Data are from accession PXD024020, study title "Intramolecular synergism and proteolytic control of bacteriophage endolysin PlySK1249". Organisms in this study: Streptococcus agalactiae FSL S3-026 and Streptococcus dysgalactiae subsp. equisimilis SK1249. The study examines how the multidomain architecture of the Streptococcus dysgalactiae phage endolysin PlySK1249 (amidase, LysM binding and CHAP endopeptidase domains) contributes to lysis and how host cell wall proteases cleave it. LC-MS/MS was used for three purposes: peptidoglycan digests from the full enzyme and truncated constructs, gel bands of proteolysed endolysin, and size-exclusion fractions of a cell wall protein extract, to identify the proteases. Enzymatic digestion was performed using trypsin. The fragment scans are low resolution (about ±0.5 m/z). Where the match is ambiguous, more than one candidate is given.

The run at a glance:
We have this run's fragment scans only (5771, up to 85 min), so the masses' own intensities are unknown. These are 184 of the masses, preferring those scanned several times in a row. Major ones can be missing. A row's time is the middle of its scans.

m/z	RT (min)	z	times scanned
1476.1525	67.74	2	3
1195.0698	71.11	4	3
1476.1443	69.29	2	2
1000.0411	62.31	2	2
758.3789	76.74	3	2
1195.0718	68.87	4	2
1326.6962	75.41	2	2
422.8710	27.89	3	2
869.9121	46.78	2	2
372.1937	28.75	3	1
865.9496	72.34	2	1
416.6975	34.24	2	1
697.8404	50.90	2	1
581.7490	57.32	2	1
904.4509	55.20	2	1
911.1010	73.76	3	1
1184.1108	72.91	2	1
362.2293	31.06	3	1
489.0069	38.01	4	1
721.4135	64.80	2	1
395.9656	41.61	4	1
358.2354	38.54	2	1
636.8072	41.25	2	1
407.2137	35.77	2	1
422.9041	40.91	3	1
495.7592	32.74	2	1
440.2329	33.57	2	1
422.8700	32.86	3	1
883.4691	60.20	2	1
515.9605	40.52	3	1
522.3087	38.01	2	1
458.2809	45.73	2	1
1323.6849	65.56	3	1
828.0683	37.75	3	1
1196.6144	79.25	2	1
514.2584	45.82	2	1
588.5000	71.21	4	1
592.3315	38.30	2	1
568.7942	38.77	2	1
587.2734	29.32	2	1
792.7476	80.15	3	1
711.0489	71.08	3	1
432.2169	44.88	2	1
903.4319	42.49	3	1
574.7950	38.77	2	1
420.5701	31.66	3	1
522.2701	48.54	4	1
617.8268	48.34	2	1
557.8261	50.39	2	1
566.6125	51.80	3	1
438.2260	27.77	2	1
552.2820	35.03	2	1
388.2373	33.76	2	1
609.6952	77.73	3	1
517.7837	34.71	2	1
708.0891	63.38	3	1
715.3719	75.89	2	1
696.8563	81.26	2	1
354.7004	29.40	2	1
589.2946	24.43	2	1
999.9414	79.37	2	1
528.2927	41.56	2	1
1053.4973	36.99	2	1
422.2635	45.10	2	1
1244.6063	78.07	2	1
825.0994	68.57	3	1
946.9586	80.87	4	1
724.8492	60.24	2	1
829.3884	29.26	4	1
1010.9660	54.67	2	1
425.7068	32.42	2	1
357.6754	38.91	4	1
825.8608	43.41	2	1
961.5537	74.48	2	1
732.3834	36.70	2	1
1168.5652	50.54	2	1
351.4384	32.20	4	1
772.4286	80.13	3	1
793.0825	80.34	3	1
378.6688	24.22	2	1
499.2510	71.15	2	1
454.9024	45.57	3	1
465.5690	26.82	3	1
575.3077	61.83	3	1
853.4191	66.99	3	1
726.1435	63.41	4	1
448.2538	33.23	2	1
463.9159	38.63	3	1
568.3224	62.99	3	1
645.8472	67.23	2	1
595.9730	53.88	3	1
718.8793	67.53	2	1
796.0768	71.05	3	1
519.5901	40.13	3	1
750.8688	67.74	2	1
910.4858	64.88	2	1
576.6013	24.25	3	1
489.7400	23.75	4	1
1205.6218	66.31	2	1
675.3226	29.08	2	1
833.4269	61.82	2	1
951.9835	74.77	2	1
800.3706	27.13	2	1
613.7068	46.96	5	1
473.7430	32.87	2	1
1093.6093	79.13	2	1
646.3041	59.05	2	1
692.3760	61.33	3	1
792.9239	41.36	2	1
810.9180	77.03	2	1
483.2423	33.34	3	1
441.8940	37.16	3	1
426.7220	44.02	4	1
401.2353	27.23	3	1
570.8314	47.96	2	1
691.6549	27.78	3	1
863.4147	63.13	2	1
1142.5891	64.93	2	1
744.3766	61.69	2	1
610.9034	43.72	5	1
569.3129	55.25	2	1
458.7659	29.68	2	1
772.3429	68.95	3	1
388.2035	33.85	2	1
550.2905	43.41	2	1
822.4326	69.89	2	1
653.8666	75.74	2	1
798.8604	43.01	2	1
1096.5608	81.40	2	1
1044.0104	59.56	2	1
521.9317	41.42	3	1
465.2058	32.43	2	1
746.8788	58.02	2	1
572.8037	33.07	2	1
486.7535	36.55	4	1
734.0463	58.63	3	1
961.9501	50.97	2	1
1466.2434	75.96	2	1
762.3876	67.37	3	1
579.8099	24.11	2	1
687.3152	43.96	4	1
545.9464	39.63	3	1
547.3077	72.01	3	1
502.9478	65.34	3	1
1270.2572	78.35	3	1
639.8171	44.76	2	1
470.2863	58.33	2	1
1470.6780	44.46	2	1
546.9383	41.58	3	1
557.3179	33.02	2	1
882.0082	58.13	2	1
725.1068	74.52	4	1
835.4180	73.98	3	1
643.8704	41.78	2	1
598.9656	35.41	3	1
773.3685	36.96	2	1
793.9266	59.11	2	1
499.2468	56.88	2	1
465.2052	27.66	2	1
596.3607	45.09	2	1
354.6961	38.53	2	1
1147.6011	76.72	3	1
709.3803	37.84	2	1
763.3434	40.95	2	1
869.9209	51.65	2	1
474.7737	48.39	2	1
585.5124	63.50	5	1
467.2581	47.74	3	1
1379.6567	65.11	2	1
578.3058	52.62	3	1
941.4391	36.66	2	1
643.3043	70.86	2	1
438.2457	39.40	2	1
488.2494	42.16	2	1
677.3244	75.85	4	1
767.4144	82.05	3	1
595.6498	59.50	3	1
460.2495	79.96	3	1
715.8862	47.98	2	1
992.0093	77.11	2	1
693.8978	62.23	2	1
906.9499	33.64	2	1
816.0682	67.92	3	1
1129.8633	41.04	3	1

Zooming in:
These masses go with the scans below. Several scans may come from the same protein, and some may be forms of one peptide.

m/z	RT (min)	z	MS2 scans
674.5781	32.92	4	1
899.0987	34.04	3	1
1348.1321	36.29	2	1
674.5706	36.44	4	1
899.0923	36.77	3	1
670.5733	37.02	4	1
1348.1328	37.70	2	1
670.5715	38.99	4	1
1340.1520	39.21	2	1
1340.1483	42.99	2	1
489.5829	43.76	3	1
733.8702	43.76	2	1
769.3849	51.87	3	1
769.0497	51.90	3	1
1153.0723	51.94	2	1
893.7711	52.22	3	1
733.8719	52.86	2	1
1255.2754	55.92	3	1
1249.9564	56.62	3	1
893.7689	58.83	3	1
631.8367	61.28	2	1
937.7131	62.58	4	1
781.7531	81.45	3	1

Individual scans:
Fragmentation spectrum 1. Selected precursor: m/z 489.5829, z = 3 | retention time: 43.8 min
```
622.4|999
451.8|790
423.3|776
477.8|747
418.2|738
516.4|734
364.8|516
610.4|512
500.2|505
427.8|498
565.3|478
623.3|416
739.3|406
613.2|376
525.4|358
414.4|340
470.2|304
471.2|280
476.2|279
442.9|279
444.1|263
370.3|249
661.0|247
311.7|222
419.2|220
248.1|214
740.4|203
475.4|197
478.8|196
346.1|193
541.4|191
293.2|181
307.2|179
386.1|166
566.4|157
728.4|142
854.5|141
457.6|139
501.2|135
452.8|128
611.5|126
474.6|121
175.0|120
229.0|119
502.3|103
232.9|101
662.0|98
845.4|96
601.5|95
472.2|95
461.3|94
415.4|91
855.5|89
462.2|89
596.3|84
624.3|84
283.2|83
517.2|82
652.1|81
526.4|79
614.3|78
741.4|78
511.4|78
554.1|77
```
Candidate sequences:
1) VSQANVDMGFGITK: 90%
Source protein: a variant or close relative of Protein B (P09879)
Fragment assignments:
y_2	248.1
y_6(2+)	311.7
b_4	386.1
b_8-H2O(2+)	414.4
y_4	418.2
y_4 13C	419.2
b_8(2+)	423.3
b_9-H2O(2+)	442.9
b_9(2+)	451.8
b_5	500.2
b_5 13C	501.2
b_10-H2O(2+)	516.4
b_10(2+)	525.4
y_10(2+)	541.4
b_11(2+)	554.1
y_5	565.3
y_5 13C	566.4
b_12-H2O(2+)	601.5
b_12(2+)	610.4
y_6	622.4
y_6 13C	623.3
b_13(2+)	661.0
b_8	845.4

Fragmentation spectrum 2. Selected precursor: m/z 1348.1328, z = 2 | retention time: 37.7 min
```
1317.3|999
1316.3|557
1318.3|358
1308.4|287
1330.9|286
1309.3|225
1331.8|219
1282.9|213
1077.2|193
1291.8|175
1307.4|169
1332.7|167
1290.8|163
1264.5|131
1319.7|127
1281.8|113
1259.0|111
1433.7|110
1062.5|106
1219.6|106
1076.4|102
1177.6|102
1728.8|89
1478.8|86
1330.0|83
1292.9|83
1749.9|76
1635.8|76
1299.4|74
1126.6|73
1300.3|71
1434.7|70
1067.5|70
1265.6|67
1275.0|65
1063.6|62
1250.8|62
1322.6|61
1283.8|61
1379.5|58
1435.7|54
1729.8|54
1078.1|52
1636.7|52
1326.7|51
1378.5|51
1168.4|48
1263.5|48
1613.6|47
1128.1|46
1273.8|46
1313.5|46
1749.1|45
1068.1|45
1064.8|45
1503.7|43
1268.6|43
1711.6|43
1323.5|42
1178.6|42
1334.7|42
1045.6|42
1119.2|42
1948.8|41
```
Candidate sequences:
1) DQVTTPQVVNHVNSNNQAQQM(+15.99)AQK: 90%
Source protein: Protein B (P09879)
Fragment assignments:
y_9-NH3	1045.6
y_9	1062.5
y_9 13C	1063.6
y_19(2+)	1076.4
y_20(2+)	1126.6
b_11	1219.6
y_11	1263.5
y_23-H2O(2+)	1281.8
y_23(2+)	1290.8
y_14	1613.6

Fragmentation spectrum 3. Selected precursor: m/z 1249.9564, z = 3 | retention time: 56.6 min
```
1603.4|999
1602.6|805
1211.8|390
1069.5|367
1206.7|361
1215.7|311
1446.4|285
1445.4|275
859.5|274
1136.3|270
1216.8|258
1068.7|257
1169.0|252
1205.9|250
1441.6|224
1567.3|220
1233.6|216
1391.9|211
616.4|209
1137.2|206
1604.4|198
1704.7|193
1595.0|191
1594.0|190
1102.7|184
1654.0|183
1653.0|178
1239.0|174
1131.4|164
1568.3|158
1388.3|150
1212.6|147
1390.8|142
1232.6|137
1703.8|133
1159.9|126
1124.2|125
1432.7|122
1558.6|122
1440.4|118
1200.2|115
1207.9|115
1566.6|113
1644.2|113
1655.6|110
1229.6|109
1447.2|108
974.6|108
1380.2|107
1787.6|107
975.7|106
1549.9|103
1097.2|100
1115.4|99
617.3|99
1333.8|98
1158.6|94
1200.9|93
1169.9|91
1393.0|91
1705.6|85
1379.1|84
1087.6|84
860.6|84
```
Candidate sequences:
1) DQVTTPQVVNHVNSNNQAQQMAQKLDQDSIQLR: 90%
Source protein: Protein B (P09879)
Fragment assignments:
y_5	616.4
y_5 13C	617.3
y_7	859.5
y_7 13C	860.6
y_8	974.6
y_28(3+)	1068.7
y_9	1087.6
y_19(2+)	1115.4
y_30(3+)	1136.3
y_20(2+) or b_21-H2O(2+)	1158.6
y_21-H2O(2+)	1206.7
y_32(3+)	1211.8
y_10	1215.7
y_10 13C	1216.8
y_23(2+)	1333.8
y_24(2+)	1390.8
b_13	1432.7
y_25(2+)	1440.4
b_26(2+)	1445.4
y_28(2+)	1602.6
y_29(2+)	1653.0
y_30(2+)	1703.8
b_32(2+)	1787.6

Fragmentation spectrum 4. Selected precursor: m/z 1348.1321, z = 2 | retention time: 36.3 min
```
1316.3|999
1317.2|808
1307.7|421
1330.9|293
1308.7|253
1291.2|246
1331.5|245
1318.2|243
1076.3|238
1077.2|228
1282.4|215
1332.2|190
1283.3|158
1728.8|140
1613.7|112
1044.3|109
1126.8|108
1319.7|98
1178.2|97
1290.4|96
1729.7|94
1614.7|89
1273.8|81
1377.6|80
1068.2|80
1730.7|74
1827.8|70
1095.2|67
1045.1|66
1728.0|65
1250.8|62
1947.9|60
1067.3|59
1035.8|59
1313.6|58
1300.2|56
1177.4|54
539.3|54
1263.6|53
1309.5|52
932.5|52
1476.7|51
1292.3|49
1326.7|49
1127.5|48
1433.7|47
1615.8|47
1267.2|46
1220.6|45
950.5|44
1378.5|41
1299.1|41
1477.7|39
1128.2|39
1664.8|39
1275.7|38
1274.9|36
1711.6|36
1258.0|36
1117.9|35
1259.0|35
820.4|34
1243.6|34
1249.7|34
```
The same precursor as scan 2. Shared peaks include that scan's y_11, y_14, y_19(2+) and y_20(2+).
Candidate sequences:
1) DQVTTPQVVNHVNSNNQAQQM(+15.99)AQK: 90%
Source protein: Protein B (P09879)
Fragment assignments:
y_7	820.4
b_9-H2O	950.5
y_19(2+)	1076.3
y_20(2+)	1126.8
y_11	1263.6
y_12	1377.6
y_12 13C	1378.5
y_13	1476.7
y_13 13C	1477.7
y_14	1613.7
y_14 13C	1614.7

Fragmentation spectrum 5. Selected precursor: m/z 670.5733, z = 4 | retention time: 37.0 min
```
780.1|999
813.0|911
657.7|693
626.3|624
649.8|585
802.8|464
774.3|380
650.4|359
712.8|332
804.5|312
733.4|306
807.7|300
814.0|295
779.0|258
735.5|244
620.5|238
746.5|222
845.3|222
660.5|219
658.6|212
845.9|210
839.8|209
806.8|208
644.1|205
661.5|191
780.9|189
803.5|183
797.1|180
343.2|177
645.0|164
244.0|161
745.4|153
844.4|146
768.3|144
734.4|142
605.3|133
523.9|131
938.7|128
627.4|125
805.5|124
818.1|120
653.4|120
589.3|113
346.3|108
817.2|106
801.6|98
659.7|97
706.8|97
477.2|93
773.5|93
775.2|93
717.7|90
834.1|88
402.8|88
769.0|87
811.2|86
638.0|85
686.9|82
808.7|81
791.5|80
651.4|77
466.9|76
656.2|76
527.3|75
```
Candidate sequences:
1) DQVTTPQVVNHVNSNNQAQQMAQK: 90%
Source protein: Protein B (P09879)
Fragment assignments:
b_2	244.0
b_3	343.2
y_3	346.3
y_8(2+)	466.9
y_4	477.2
y_9(2+)	523.9
b_5-H2O	527.3
y_5	605.3
y_19(3+)	712.8
y_6	733.4
y_6 13C	734.4
y_21(3+)	780.1
y_7	804.5
y_7 13C	805.5
y_22(3+)	813.0
b_17(2+)	938.7

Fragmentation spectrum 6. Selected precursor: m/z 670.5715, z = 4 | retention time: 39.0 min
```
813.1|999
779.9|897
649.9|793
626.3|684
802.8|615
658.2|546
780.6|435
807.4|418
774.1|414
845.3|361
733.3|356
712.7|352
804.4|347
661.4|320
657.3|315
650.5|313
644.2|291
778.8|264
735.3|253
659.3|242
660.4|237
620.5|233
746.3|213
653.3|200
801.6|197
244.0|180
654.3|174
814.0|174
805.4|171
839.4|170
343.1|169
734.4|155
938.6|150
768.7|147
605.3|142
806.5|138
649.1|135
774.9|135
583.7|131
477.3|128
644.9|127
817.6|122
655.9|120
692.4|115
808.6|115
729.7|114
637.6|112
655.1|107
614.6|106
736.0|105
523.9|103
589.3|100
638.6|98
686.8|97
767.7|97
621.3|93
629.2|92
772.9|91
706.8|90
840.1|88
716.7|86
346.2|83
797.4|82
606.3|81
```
Same precursor as scan 5, but 2 min later. Shared peaks include scan 5's y_4, y_5, y_6, y_7, y_9(2+), y_19(3+), y_21(3+) and y_22(3+).
Candidate sequences:
1) DQVTTPQVVNHVNSNNQAQQMAQK: 90%
Source protein: Protein B (P09879)
Fragment assignments:
b_2	244.0
b_3	343.1
y_3	346.2
y_4	477.3
y_9(2+)	523.9
y_5	605.3
y_19(3+)	712.7
y_6	733.3
y_6 13C	734.4
y_21(3+)	779.9
y_7	804.4
y_7 13C	805.4
y_22(3+)	813.1
b_15(2+)	817.6
b_17(2+)	938.6

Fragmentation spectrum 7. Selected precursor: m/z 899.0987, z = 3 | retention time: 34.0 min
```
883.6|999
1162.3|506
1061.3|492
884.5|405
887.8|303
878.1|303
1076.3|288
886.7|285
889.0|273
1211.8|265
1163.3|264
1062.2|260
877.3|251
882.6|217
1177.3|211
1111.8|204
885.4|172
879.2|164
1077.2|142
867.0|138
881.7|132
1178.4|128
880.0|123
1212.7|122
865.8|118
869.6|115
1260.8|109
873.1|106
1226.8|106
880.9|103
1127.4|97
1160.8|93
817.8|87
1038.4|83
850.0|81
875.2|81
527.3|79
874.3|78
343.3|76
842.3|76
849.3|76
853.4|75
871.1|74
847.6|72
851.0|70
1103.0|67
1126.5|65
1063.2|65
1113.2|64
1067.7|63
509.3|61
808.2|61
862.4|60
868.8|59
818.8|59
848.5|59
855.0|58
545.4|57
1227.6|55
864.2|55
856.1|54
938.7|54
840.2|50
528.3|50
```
Relative to scan 6, this peptide measures about 16.02 Da heavier. The peaks in common include that scan's b_3, b_15(2+) and b_17(2+).
Candidate sequences:
1) DQVTTPQVVNHVNSNNQAQQM(+15.99)AQK: 90%
Source protein: Protein B (P09879)
Fragment assignments:
b_3	343.3
b_5-H2O	527.3
b_5	545.4
b_15(2+)	817.8
b_8	869.6
b_17(2+)	938.7
b_19(2+)	1038.4
y_19(2+)	1076.3
y_20(2+)	1126.5
y_21(2+)	1177.3
y_22(2+)	1226.8

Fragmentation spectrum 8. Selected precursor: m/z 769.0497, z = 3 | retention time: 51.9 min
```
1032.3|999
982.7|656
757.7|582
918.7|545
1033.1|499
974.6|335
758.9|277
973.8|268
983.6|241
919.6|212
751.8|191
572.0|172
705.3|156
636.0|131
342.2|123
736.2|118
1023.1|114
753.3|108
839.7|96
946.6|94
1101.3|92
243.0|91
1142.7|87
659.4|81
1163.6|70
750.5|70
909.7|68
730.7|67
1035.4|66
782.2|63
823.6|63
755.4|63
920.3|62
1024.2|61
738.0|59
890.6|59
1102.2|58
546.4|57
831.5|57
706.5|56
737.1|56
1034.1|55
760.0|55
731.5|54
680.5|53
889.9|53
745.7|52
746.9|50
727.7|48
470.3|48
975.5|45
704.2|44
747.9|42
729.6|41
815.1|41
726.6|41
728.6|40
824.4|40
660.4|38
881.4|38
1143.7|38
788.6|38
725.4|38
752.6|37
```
Candidate sequences:
1) NQVQGTDYEKPVDTAINAVDK: 99%
Source protein: a variant or close relative of Protein B (P09879)
Fragment assignments:
b_2	243.0
b_3	342.2
b_4	470.3
y_5	546.4
y_11(2+)	572.0
y_12(2+)	636.0
y_6	659.4
y_6 13C	660.4
b_12(2+)	680.5
b_7-H2O	725.4
b_13(2+)	738.0
b_14(2+)	788.6
y_8	831.5
y_15(2+)	839.7
y_17(2+)	918.7
y_9	946.6
y_18(2+)	982.7
y_19(2+)	1032.3
b_9	1035.4
y_11	1142.7
y_11 13C	1143.7
b_10	1163.6

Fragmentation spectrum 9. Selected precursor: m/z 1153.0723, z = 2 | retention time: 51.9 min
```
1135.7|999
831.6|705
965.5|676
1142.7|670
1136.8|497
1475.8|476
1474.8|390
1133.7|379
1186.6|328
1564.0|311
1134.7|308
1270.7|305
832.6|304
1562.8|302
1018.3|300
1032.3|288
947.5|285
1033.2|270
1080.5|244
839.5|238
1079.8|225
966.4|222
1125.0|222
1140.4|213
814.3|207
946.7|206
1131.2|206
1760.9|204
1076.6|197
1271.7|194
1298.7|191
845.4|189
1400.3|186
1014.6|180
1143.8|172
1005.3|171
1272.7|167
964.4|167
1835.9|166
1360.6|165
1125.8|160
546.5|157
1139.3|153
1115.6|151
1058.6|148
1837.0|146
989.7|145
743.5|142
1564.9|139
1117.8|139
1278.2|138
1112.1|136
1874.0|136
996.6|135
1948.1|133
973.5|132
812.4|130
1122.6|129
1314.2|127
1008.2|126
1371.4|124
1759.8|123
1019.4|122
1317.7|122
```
Same neutral mass as scan 8, in a different charge state and at about the same time. Recurring here: that scan's y_5, y_8, y_9, y_11, y_15(2+) and y_19(2+).
Candidate sequences:
1) NQVQGTDYEKPVDTAINAVDK: 99%
Source protein: a variant or close relative of Protein B (P09879)
Fragment assignments:
y_5	546.5
b_7	743.5
y_8	831.6
y_8 13C	832.6
y_15(2+)	839.5
y_9	946.7
y_19(2+)	1032.3
y_11	1142.7
y_11 13C	1143.8
y_12	1270.7
y_12 13C	1271.7
b_13	1474.8
y_14	1562.8
y_14 13C	1564.0
y_16-H2O	1760.9
y_17	1835.9
y_17 13C	1837.0
b_17	1874.0

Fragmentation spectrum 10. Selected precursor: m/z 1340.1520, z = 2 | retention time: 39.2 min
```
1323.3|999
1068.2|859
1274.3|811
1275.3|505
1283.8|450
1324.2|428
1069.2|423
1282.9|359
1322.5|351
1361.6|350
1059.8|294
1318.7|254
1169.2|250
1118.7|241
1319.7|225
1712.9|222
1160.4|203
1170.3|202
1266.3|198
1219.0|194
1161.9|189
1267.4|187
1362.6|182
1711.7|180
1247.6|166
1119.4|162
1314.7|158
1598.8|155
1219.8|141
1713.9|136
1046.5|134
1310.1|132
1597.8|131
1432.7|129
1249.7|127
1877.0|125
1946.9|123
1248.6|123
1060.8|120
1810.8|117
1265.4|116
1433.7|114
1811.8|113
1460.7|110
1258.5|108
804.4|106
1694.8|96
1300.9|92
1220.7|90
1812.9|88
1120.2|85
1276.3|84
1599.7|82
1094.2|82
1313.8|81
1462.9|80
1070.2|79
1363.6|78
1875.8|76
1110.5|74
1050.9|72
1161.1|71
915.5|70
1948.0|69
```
Relative to scan 4, this peptide measures about 15.96 Da lighter. Moved by the same mass: scan 4's y_7 to 804.4, y_11 to 1247.6, y_12 to 1361.6, y_13 to 1460.7, y_14 to 1597.8.
Candidate sequences:
1) DQVTTPQVVNHVNSNNQAQQMAQK: 99%
Source protein: Protein B (P09879)
Fragment assignments:
y_7	804.4
y_8-NH3	915.5
y_9	1046.5
y_19(2+)	1068.2
y_20(2+)	1118.7
y_10	1160.4
y_21(2+)	1169.2
y_11	1247.6
y_11 13C	1248.6
y_23(2+)	1282.9
b_12	1318.7
b_12 13C	1319.7
y_12	1361.6
y_12 13C	1362.6
b_13	1432.7
b_13 13C	1433.7
y_13	1460.7
y_14	1597.8
y_14 13C	1598.8
y_15-NH3	1694.8
y_15	1711.7
y_15 13C	1712.9
y_16	1810.8
y_16 13C	1811.8
b_17	1875.8
b_18	1946.9
b_18 13C	1948.0

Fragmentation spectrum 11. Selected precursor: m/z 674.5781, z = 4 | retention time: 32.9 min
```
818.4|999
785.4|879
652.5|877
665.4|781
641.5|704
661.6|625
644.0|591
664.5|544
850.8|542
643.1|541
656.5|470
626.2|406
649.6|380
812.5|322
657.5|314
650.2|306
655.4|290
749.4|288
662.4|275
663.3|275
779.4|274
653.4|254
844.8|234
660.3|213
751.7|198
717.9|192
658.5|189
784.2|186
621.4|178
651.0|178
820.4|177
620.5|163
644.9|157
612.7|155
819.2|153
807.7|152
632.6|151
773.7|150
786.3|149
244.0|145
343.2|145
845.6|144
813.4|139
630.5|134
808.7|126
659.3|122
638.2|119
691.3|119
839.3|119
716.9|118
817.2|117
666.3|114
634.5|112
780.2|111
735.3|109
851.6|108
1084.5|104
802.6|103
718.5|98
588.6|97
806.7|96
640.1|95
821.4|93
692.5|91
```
Against scan 5, the neutral mass is about 16.02 Da heavier. The peaks in common include scan 5's b_2 and b_3. Shifted by that mass, divided by the ion's charge: that scan's y_5 to 621.4, y_6 to 749.4, y_7 to 820.4, y_19(3+) to 717.9, y_21(3+) to 785.4.
Candidate sequences:
1) DQVTTPQVVNHVNSNNQAQQM(+15.99)AQK: 99%
Source protein: Protein B (P09879)
Fragment assignments:
b_2	244.0
b_3	343.2
y_5	621.4
b_12(2+)	660.3
b_13(2+)	716.9
y_19(3+)	717.9
y_6	749.4
y_20(3+) or b_14-H2O(2+)	751.7
y_21(3+)	785.4
y_14(2+)	807.7
y_22(3+)	818.4
y_7	820.4
y_7 13C	821.4

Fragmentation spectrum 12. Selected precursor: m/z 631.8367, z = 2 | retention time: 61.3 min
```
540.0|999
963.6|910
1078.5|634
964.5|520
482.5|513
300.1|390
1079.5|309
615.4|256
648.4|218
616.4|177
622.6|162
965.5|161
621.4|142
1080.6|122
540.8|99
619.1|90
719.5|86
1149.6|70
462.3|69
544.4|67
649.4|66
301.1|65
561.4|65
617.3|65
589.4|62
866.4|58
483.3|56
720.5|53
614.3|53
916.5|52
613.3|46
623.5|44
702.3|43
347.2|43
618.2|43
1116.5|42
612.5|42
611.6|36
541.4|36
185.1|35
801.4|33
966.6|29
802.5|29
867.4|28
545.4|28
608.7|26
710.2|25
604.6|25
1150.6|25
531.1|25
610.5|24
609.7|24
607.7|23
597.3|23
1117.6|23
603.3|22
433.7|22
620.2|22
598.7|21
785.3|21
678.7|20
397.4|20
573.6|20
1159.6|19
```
Candidate sequences:
1) IADPFASVDSIK: 99%
Source protein: a variant or close relative of Protein B (P09879)
Fragment assignments:
b_2	185.1
b_3	300.1
y_3	347.2
b_4	397.4
y_8(2+)	433.7
y_4	462.3
y_9(2+)	482.5
y_10(2+)	540.0
y_5	561.4
b_6-H2O	597.3
b_6	615.4
prec-H2O(2+)	622.6
y_6	648.4
y_6 13C	649.4
y_7	719.5
b_8	801.4
y_8	866.4
y_8 13C	867.4
b_9	916.5
y_9	963.6
y_9 13C	964.5
y_10	1078.5
y_10 13C	1079.5
b_11	1116.5
b_11 13C	1117.6
y_11	1149.6
y_11 13C	1150.6

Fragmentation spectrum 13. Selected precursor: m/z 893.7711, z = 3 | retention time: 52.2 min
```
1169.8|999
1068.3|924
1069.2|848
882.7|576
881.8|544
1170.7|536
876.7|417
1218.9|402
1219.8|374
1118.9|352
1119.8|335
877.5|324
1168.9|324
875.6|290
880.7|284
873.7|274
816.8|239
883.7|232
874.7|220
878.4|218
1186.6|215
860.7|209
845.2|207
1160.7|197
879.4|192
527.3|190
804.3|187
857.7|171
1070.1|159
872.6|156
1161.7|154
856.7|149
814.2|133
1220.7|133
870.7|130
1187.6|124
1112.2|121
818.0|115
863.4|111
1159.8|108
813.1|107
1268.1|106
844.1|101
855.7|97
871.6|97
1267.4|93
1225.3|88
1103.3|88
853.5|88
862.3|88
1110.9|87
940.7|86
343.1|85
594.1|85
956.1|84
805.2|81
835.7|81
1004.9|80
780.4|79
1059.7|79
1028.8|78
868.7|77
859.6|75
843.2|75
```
The same neutral mass as scan 10, at another charge, but 13 min later. Recurring here: scan 10's y_7, y_19(2+), y_20(2+) and y_21(2+).
Candidate sequences:
1) DQVTTPQVVNHVNSNNQAQQMAQK: 90%
Source protein: Protein B (P09879)
Fragment assignments:
b_3	343.1
b_5-H2O	527.3
y_7	804.3
y_7 13C	805.2
y_15(2+)	856.7
y_19(2+)	1068.3
y_20(2+)	1118.9
y_10 or y_21-NH3(2+)	1160.7
y_21(2+)	1168.9
y_22(2+)	1218.9
b_23(2+)	1267.4

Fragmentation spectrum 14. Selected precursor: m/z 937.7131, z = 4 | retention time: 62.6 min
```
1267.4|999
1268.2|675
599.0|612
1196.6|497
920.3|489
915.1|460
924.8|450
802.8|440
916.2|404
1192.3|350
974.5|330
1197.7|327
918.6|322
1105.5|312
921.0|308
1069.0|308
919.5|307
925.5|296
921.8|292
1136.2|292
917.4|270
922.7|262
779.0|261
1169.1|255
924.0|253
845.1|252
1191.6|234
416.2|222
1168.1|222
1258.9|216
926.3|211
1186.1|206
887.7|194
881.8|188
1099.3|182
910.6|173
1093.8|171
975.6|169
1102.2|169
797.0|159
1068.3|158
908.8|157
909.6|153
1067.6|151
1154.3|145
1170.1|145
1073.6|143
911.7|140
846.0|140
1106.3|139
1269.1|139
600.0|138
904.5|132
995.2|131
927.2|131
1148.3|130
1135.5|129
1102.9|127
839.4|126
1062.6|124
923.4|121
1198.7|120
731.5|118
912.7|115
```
Candidate sequences:
1) DQVTTPQVVNHVNSNNQAQQMAQKLDQDSIQLR: 90%
Source protein: Protein B (P09879)
Fragment assignments:
y_3	416.2
y_6	731.5
y_8	974.5
y_8 13C	975.6
b_20(2+)	1102.2
y_30(3+)	1136.2
y_31(3+)	1169.1
b_32(3+)	1192.3
b_23(2+)	1267.4

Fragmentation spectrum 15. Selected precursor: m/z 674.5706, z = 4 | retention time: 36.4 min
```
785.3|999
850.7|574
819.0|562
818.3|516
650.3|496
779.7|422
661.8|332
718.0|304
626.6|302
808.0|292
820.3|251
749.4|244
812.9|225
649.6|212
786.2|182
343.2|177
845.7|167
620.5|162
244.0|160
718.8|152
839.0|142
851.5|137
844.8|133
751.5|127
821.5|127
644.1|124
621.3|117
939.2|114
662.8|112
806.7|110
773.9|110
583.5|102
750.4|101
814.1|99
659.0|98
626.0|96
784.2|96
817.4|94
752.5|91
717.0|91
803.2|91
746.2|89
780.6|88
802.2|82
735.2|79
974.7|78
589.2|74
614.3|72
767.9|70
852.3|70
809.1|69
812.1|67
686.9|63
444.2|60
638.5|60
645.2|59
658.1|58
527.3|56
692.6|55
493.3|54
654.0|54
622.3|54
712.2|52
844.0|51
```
Same precursor as scan 11, but 4 min later. The peaks in common include scan 11's b_2, b_3, b_13(2+), y_6, y_7, y_19(3+), y_21(3+) and y_22(3+).
Candidate sequences:
1) DQVTTPQVVNHVNSNNQAQQM(+15.99)AQK: 90%
Source protein: Protein B (P09879)
Fragment assignments:
b_2	244.0
b_3	343.2
b_4	444.2
y_4	493.3
b_5-H2O	527.3
a_6	614.3
b_13(2+)	717.0
y_19(3+)	718.0
y_6	749.4
y_6 13C	750.4
b_14-H2O(2+) or y_20(3+)	751.5
y_21(3+)	785.3
b_15(2+)	817.4
y_22(3+)	818.3
y_7	820.3
y_7 13C	821.5

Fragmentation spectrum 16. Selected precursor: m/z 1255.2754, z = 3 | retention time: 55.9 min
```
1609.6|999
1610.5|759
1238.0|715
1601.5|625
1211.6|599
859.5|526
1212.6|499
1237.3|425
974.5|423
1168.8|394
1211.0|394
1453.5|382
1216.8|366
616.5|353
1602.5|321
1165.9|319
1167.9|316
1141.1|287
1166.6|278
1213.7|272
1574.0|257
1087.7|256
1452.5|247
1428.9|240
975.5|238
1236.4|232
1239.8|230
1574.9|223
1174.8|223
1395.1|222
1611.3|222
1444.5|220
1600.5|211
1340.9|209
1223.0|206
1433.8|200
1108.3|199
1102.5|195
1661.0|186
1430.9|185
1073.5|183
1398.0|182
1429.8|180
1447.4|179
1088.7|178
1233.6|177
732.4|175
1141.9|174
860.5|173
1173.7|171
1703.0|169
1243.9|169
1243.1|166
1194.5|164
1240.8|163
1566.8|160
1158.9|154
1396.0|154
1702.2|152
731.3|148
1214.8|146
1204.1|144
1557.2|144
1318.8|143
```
Compared with scan 3, this peptide measures about 15.96 Da heavier. Recurring here: that scan's y_5, y_7, y_8 and y_9. Moved by the same mass, divided by the ion's charge: that scan's b_26(2+) to 1453.5, y_29(2+) to 1661.0.
Candidate sequences:
1) DQVTTPQVVNHVNSNNQAQQM(+15.99)AQKLDQDSIQLR: 90%
Source protein: Protein B (P09879)
Fragment assignments:
y_5	616.5
y_6	731.3
y_7	859.5
y_7 13C	860.5
y_8	974.5
y_8 13C	975.5
y_9	1087.7
y_9 13C	1088.7
b_20(2+)	1102.5
y_20(2+) or b_21-H2O(2+)	1166.6
b_22(2+)	1211.0
b_12	1318.8
b_26-H2O(2+)	1444.5
b_26(2+)	1453.5
y_29(2+)	1661.0

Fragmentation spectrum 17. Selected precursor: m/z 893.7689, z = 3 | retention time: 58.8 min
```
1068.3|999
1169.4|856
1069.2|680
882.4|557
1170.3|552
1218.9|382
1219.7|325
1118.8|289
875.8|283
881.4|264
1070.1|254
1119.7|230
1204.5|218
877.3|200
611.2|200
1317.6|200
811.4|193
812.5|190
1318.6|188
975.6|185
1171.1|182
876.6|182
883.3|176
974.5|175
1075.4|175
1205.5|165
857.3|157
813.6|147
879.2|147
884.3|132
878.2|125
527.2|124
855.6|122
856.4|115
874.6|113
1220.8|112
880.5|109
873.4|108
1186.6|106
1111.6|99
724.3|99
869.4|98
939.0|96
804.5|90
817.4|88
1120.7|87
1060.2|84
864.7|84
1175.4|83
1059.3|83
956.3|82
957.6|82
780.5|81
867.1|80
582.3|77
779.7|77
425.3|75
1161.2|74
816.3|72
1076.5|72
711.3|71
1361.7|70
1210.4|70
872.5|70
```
The same neutral mass as scan 10, at another charge, but 20 min later. The peaks in common include that scan's y_7, y_12, y_19(2+), y_20(2+) and y_21(2+).
Candidate sequences:
1) DQVTTPQVVNHVNSNNQAQQMAQK: 90%
Source protein: Protein B (P09879)
Fragment assignments:
b_5-H2O	527.2
y_21(3+)	779.7
y_7	804.5
b_15(2+)	817.4
y_15(2+)	856.4
b_8	869.4
b_16(2+)	874.6
y_19(2+)	1068.3
y_20(2+)	1118.8
y_21(2+)	1169.4
y_22(2+)	1218.9
y_12	1361.7

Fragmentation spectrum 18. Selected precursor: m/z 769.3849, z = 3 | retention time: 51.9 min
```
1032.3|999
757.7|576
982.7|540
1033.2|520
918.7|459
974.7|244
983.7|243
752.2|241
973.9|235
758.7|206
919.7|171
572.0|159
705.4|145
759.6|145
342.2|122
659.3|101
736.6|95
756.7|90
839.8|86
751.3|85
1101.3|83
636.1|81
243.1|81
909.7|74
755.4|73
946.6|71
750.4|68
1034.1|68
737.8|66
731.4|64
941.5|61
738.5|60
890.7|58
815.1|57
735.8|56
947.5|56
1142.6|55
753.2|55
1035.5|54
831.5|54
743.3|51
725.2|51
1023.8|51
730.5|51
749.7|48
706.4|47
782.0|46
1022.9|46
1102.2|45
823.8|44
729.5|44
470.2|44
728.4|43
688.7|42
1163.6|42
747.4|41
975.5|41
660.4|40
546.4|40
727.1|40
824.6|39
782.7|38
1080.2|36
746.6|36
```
Candidate sequences:
1) NQVQGTDYEKPVDTAINAVDK at M+1: 99%
Source protein: a variant or close relative of Protein B (P09879)
Fragment assignments:
b_2	243.1
b_3	342.2
b_4	470.2
y_5	546.4
y_11(2+)	572.0
y_12(2+)	636.1
y_6	659.3
y_6 13C	660.4
y_7	730.5
b_7	743.3
y_14(2+)	782.0
y_8	831.5
y_15(2+)	839.8
y_17(2+)	918.7
y_9	946.6
y_18-H2O(2+) or y_18-NH3(2+)	973.9
y_18(2+)	982.7
y_19(2+)	1032.3
b_9	1035.5
b_20(2+)	1080.2
y_11	1142.6
b_10	1163.6

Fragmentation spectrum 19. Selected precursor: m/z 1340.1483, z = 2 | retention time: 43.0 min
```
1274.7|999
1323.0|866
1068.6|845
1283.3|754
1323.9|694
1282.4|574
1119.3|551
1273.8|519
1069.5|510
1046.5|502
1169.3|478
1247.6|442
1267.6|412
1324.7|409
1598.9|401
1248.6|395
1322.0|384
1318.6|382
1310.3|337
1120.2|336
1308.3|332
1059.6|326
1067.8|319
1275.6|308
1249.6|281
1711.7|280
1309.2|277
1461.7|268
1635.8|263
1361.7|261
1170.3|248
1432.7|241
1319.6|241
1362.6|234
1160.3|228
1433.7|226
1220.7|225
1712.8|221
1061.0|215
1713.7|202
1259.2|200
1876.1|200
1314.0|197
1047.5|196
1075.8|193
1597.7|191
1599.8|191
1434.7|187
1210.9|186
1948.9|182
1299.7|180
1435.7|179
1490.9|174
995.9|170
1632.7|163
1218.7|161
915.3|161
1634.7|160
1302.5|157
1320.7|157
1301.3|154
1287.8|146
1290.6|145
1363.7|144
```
The same neutral mass as scan 17, in a different charge state, but 16 min earlier. Recurring here: that scan's y_12, y_21(2+) and y_22(2+).
Candidate sequences:
1) DQVTTPQVVNHVNSNNQAQQMAQK: 90%
Source protein: Protein B (P09879)
Fragment assignments:
y_9	1046.5
y_9 13C	1047.5
y_21-H2O(2+) or y_10	1160.3
y_21(2+)	1169.3
y_22(2+)	1218.7
y_11	1247.6
y_11 13C	1248.6
b_12	1318.6
b_12 13C	1319.6
y_12	1361.7
y_12 13C	1362.6
b_13	1432.7
b_13 13C	1433.7
y_14	1597.7
y_15	1711.7
y_15 13C	1712.8

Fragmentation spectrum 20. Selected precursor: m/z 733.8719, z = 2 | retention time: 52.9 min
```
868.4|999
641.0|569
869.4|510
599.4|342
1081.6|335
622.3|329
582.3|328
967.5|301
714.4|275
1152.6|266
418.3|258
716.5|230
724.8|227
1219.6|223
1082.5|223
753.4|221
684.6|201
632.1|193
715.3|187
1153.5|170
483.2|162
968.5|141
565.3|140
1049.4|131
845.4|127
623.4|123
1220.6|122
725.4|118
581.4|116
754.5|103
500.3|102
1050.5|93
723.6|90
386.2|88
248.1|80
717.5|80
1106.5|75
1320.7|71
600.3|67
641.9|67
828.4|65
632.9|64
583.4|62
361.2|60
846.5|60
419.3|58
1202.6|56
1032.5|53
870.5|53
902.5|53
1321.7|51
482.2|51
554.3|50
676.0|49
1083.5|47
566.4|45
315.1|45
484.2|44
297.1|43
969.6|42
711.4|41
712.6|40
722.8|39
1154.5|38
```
The same neutral mass as scan 1, in a different charge state, but 9 min later. Recurring here: that scan's b_4, b_5, b_8, y_2, y_4, y_5 and y_6.
Candidate sequences:
1) VSQANVDMGFGITK: 99%
Source protein: a variant or close relative of Protein B (P09879)
Fragment assignments:
y_2	248.1
b_3-H2O	297.1
b_3	315.1
y_3	361.2
b_4	386.2
y_4	418.3
y_4 13C	419.3
b_5-H2O	482.2
b_5-NH3	483.2
b_5-NH3 13C	484.2
b_5	500.3
y_5	565.3
y_5 13C	566.4
b_6-H2O	581.4
b_6-NH3	582.3
b_6-NH3 13C	583.4
b_6	599.4
b_6 13C	600.3
y_6	622.3
y_6 13C	623.4
y_12(2+)	641.0
y_13(2+)	684.6
b_7	714.4
prec-H2O(2+)	724.8
y_7	753.4
y_7 13C	754.5
b_8-NH3	828.4
b_8	845.4
b_8 13C	846.5
y_8	868.4
y_8 13C	869.4
b_9	902.5
y_9	967.5
y_9 13C	968.5
b_10-NH3	1032.5
b_10	1049.4
b_10 13C	1050.5
y_10	1081.6
y_10 13C	1082.5
b_11	1106.5
y_11	1152.6
y_11 13C	1153.5
b_12-NH3	1202.6
b_12	1219.6
b_12 13C	1220.6
b_13	1320.7
b_13 13C	1321.7

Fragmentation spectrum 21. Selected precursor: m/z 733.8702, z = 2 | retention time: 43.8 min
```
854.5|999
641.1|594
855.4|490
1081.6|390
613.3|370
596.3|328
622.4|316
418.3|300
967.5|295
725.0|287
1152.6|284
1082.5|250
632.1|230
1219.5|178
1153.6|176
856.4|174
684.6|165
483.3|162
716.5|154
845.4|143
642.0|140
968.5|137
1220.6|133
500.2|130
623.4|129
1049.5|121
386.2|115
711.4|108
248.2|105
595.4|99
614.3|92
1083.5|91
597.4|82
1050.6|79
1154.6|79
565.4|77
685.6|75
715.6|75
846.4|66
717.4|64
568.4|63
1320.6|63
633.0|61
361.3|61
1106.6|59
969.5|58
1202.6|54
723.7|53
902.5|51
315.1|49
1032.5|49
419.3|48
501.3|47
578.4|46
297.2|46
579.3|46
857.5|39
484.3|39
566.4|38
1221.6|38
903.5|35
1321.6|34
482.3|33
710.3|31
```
Same neutral mass as scan 1, at another charge and at about the same time. Shared peaks include that scan's b_4, b_5, b_8, y_2, y_4, y_5 and y_6.
Candidate sequences:
1) VSQANVDMGFGITK: 99%
Source protein: a variant or close relative of Protein B (P09879)
Fragment assignments:
y_2	248.2
b_3-H2O	297.2
b_3	315.1
y_3	361.3
b_4	386.2
y_4	418.3
y_4 13C	419.3
b_5-H2O	482.3
b_5-NH3	483.3
b_5	500.2
b_5 13C	501.3
y_5	565.4
y_5 13C	566.4
y_6	622.4
y_6 13C	623.4
y_12-H2O(2+)	632.1
y_12(2+)	641.1
y_13(2+)	684.6
prec-H2O(2+)	725.0
b_8	845.4
b_8 13C	846.4
b_9	902.5
b_9 13C	903.5
y_9	967.5
y_9 13C	968.5
b_10-NH3	1032.5
b_10	1049.5
b_10 13C	1050.6
y_10	1081.6
y_10 13C	1082.5
b_11	1106.6
y_11	1152.6
y_11 13C	1153.6
b_12-NH3	1202.6
b_12	1219.5
b_12 13C	1220.6
b_13	1320.6
b_13 13C	1321.6

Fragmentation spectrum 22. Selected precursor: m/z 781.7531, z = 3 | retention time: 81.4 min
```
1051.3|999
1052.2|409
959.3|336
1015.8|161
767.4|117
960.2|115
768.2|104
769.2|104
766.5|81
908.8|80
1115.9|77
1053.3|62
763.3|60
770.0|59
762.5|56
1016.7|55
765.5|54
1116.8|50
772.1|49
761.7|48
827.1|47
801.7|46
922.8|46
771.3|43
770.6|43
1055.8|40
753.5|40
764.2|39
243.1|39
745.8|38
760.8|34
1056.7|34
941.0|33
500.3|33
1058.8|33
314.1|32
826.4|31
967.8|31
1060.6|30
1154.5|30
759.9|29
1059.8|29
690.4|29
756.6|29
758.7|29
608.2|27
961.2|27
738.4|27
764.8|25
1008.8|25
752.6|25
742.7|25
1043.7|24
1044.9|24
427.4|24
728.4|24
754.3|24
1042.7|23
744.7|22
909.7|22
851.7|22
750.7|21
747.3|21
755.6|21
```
Candidate sequences:
1) IEAITDVIEAINFSTHNLTNK: 80%
Source protein: a variant or close relative of Protein B (P09879), if the peptide is right
Fragment assignments:
b_3	314.1
b_4	427.4
y_16(2+)	908.8
y_17(2+)	959.3
y_18(2+)	1015.8
y_19(2+)	1051.3

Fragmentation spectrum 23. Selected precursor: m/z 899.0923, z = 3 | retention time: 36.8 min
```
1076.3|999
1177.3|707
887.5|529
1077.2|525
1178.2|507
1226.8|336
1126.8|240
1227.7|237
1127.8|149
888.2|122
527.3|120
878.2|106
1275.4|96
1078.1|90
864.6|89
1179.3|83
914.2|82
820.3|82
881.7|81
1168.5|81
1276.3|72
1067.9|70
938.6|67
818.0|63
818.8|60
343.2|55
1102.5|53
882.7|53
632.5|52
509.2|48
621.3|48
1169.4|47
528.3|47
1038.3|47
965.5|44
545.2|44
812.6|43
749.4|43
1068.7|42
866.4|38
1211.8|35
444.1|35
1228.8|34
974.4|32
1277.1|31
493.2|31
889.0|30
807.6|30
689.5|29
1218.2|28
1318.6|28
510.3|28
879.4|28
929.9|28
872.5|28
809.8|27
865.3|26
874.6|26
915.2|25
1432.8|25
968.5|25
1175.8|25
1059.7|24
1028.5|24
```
The same neutral mass as scan 15, in a different charge state and at about the same time. The peaks in common include that scan's b_3, b_4, y_4, y_6 and y_7.
Candidate sequences:
1) DQVTTPQVVNHVNSNNQAQQM(+15.99)AQK: 90%
Source protein: Protein B (P09879)
Fragment assignments:
b_3	343.2
b_4	444.1
y_4	493.2
b_5-H2O	527.3
b_5	545.2
y_5	621.3
y_11(2+)	632.5
y_12(2+)	689.5
y_6	749.4
y_14(2+)	807.6
y_7	820.3
y_15(2+)	864.6
b_16(2+)	874.6
y_16(2+)	914.2
b_17(2+)	938.6
b_9	968.5
b_19(2+)	1038.3
y_19(2+)	1076.3
y_20(2+)	1126.8
y_21-H2O(2+) or y_21-NH3(2+)	1168.5
b_21(2+)	1175.8
y_21(2+)	1177.3
y_22(2+)	1226.8
b_23(2+)	1275.4
b_12	1318.6
b_13	1432.8

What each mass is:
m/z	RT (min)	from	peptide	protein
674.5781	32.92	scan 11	DQVTTPQVVNHVNSNNQAQQM(+15.99)AQK	Protein B (P09879)
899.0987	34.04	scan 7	DQVTTPQVVNHVNSNNQAQQM(+15.99)AQK	Protein B (P09879)
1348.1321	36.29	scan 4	DQVTTPQVVNHVNSNNQAQQM(+15.99)AQK	Protein B (P09879)
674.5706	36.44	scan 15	DQVTTPQVVNHVNSNNQAQQM(+15.99)AQK	Protein B (P09879)
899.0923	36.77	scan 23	DQVTTPQVVNHVNSNNQAQQM(+15.99)AQK	Protein B (P09879)
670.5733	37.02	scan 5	DQVTTPQVVNHVNSNNQAQQMAQK	Protein B (P09879)
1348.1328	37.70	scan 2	DQVTTPQVVNHVNSNNQAQQM(+15.99)AQK	Protein B (P09879)
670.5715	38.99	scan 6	DQVTTPQVVNHVNSNNQAQQMAQK	Protein B (P09879)
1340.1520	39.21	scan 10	DQVTTPQVVNHVNSNNQAQQMAQK	Protein B (P09879)
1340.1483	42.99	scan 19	DQVTTPQVVNHVNSNNQAQQMAQK	Protein B (P09879)
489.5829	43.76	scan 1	VSQANVDMGFGITK	a variant or close relative of Protein B (P09879)
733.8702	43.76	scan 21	VSQANVDMGFGITK	a variant or close relative of Protein B (P09879)
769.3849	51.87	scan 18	NQVQGTDYEKPVDTAINAVDK at M+1	a variant or close relative of Protein B (P09879)
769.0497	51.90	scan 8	NQVQGTDYEKPVDTAINAVDK	a variant or close relative of Protein B (P09879)
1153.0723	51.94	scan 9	NQVQGTDYEKPVDTAINAVDK	a variant or close relative of Protein B (P09879)
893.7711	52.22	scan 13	DQVTTPQVVNHVNSNNQAQQMAQK	Protein B (P09879)
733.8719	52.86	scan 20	VSQANVDMGFGITK	a variant or close relative of Protein B (P09879)
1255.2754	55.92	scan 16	DQVTTPQVVNHVNSNNQAQQM(+15.99)AQKLDQDSIQLR	Protein B (P09879)
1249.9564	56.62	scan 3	DQVTTPQVVNHVNSNNQAQQMAQKLDQDSIQLR	Protein B (P09879)
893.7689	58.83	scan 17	DQVTTPQVVNHVNSNNQAQQMAQK	Protein B (P09879)
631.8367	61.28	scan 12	IADPFASVDSIK	a variant or close relative of Protein B (P09879)
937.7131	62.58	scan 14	DQVTTPQVVNHVNSNNQAQQMAQKLDQDSIQLR	Protein B (P09879)
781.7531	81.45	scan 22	IEAITDVIEAINFSTHNLTNK (uncertain)	a variant or close relative of Protein B (P09879), if the peptide is right

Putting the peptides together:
- Scans 1, 2, 3, 4, 5, 6, 7, 8, 9, 10, 11, 12, 13, 14, 15, 16, 17, 18, 19, 20, 21 and 23: 5 peptides of Protein B (P09879) or of its close relatives. Scan 22 may belong here too.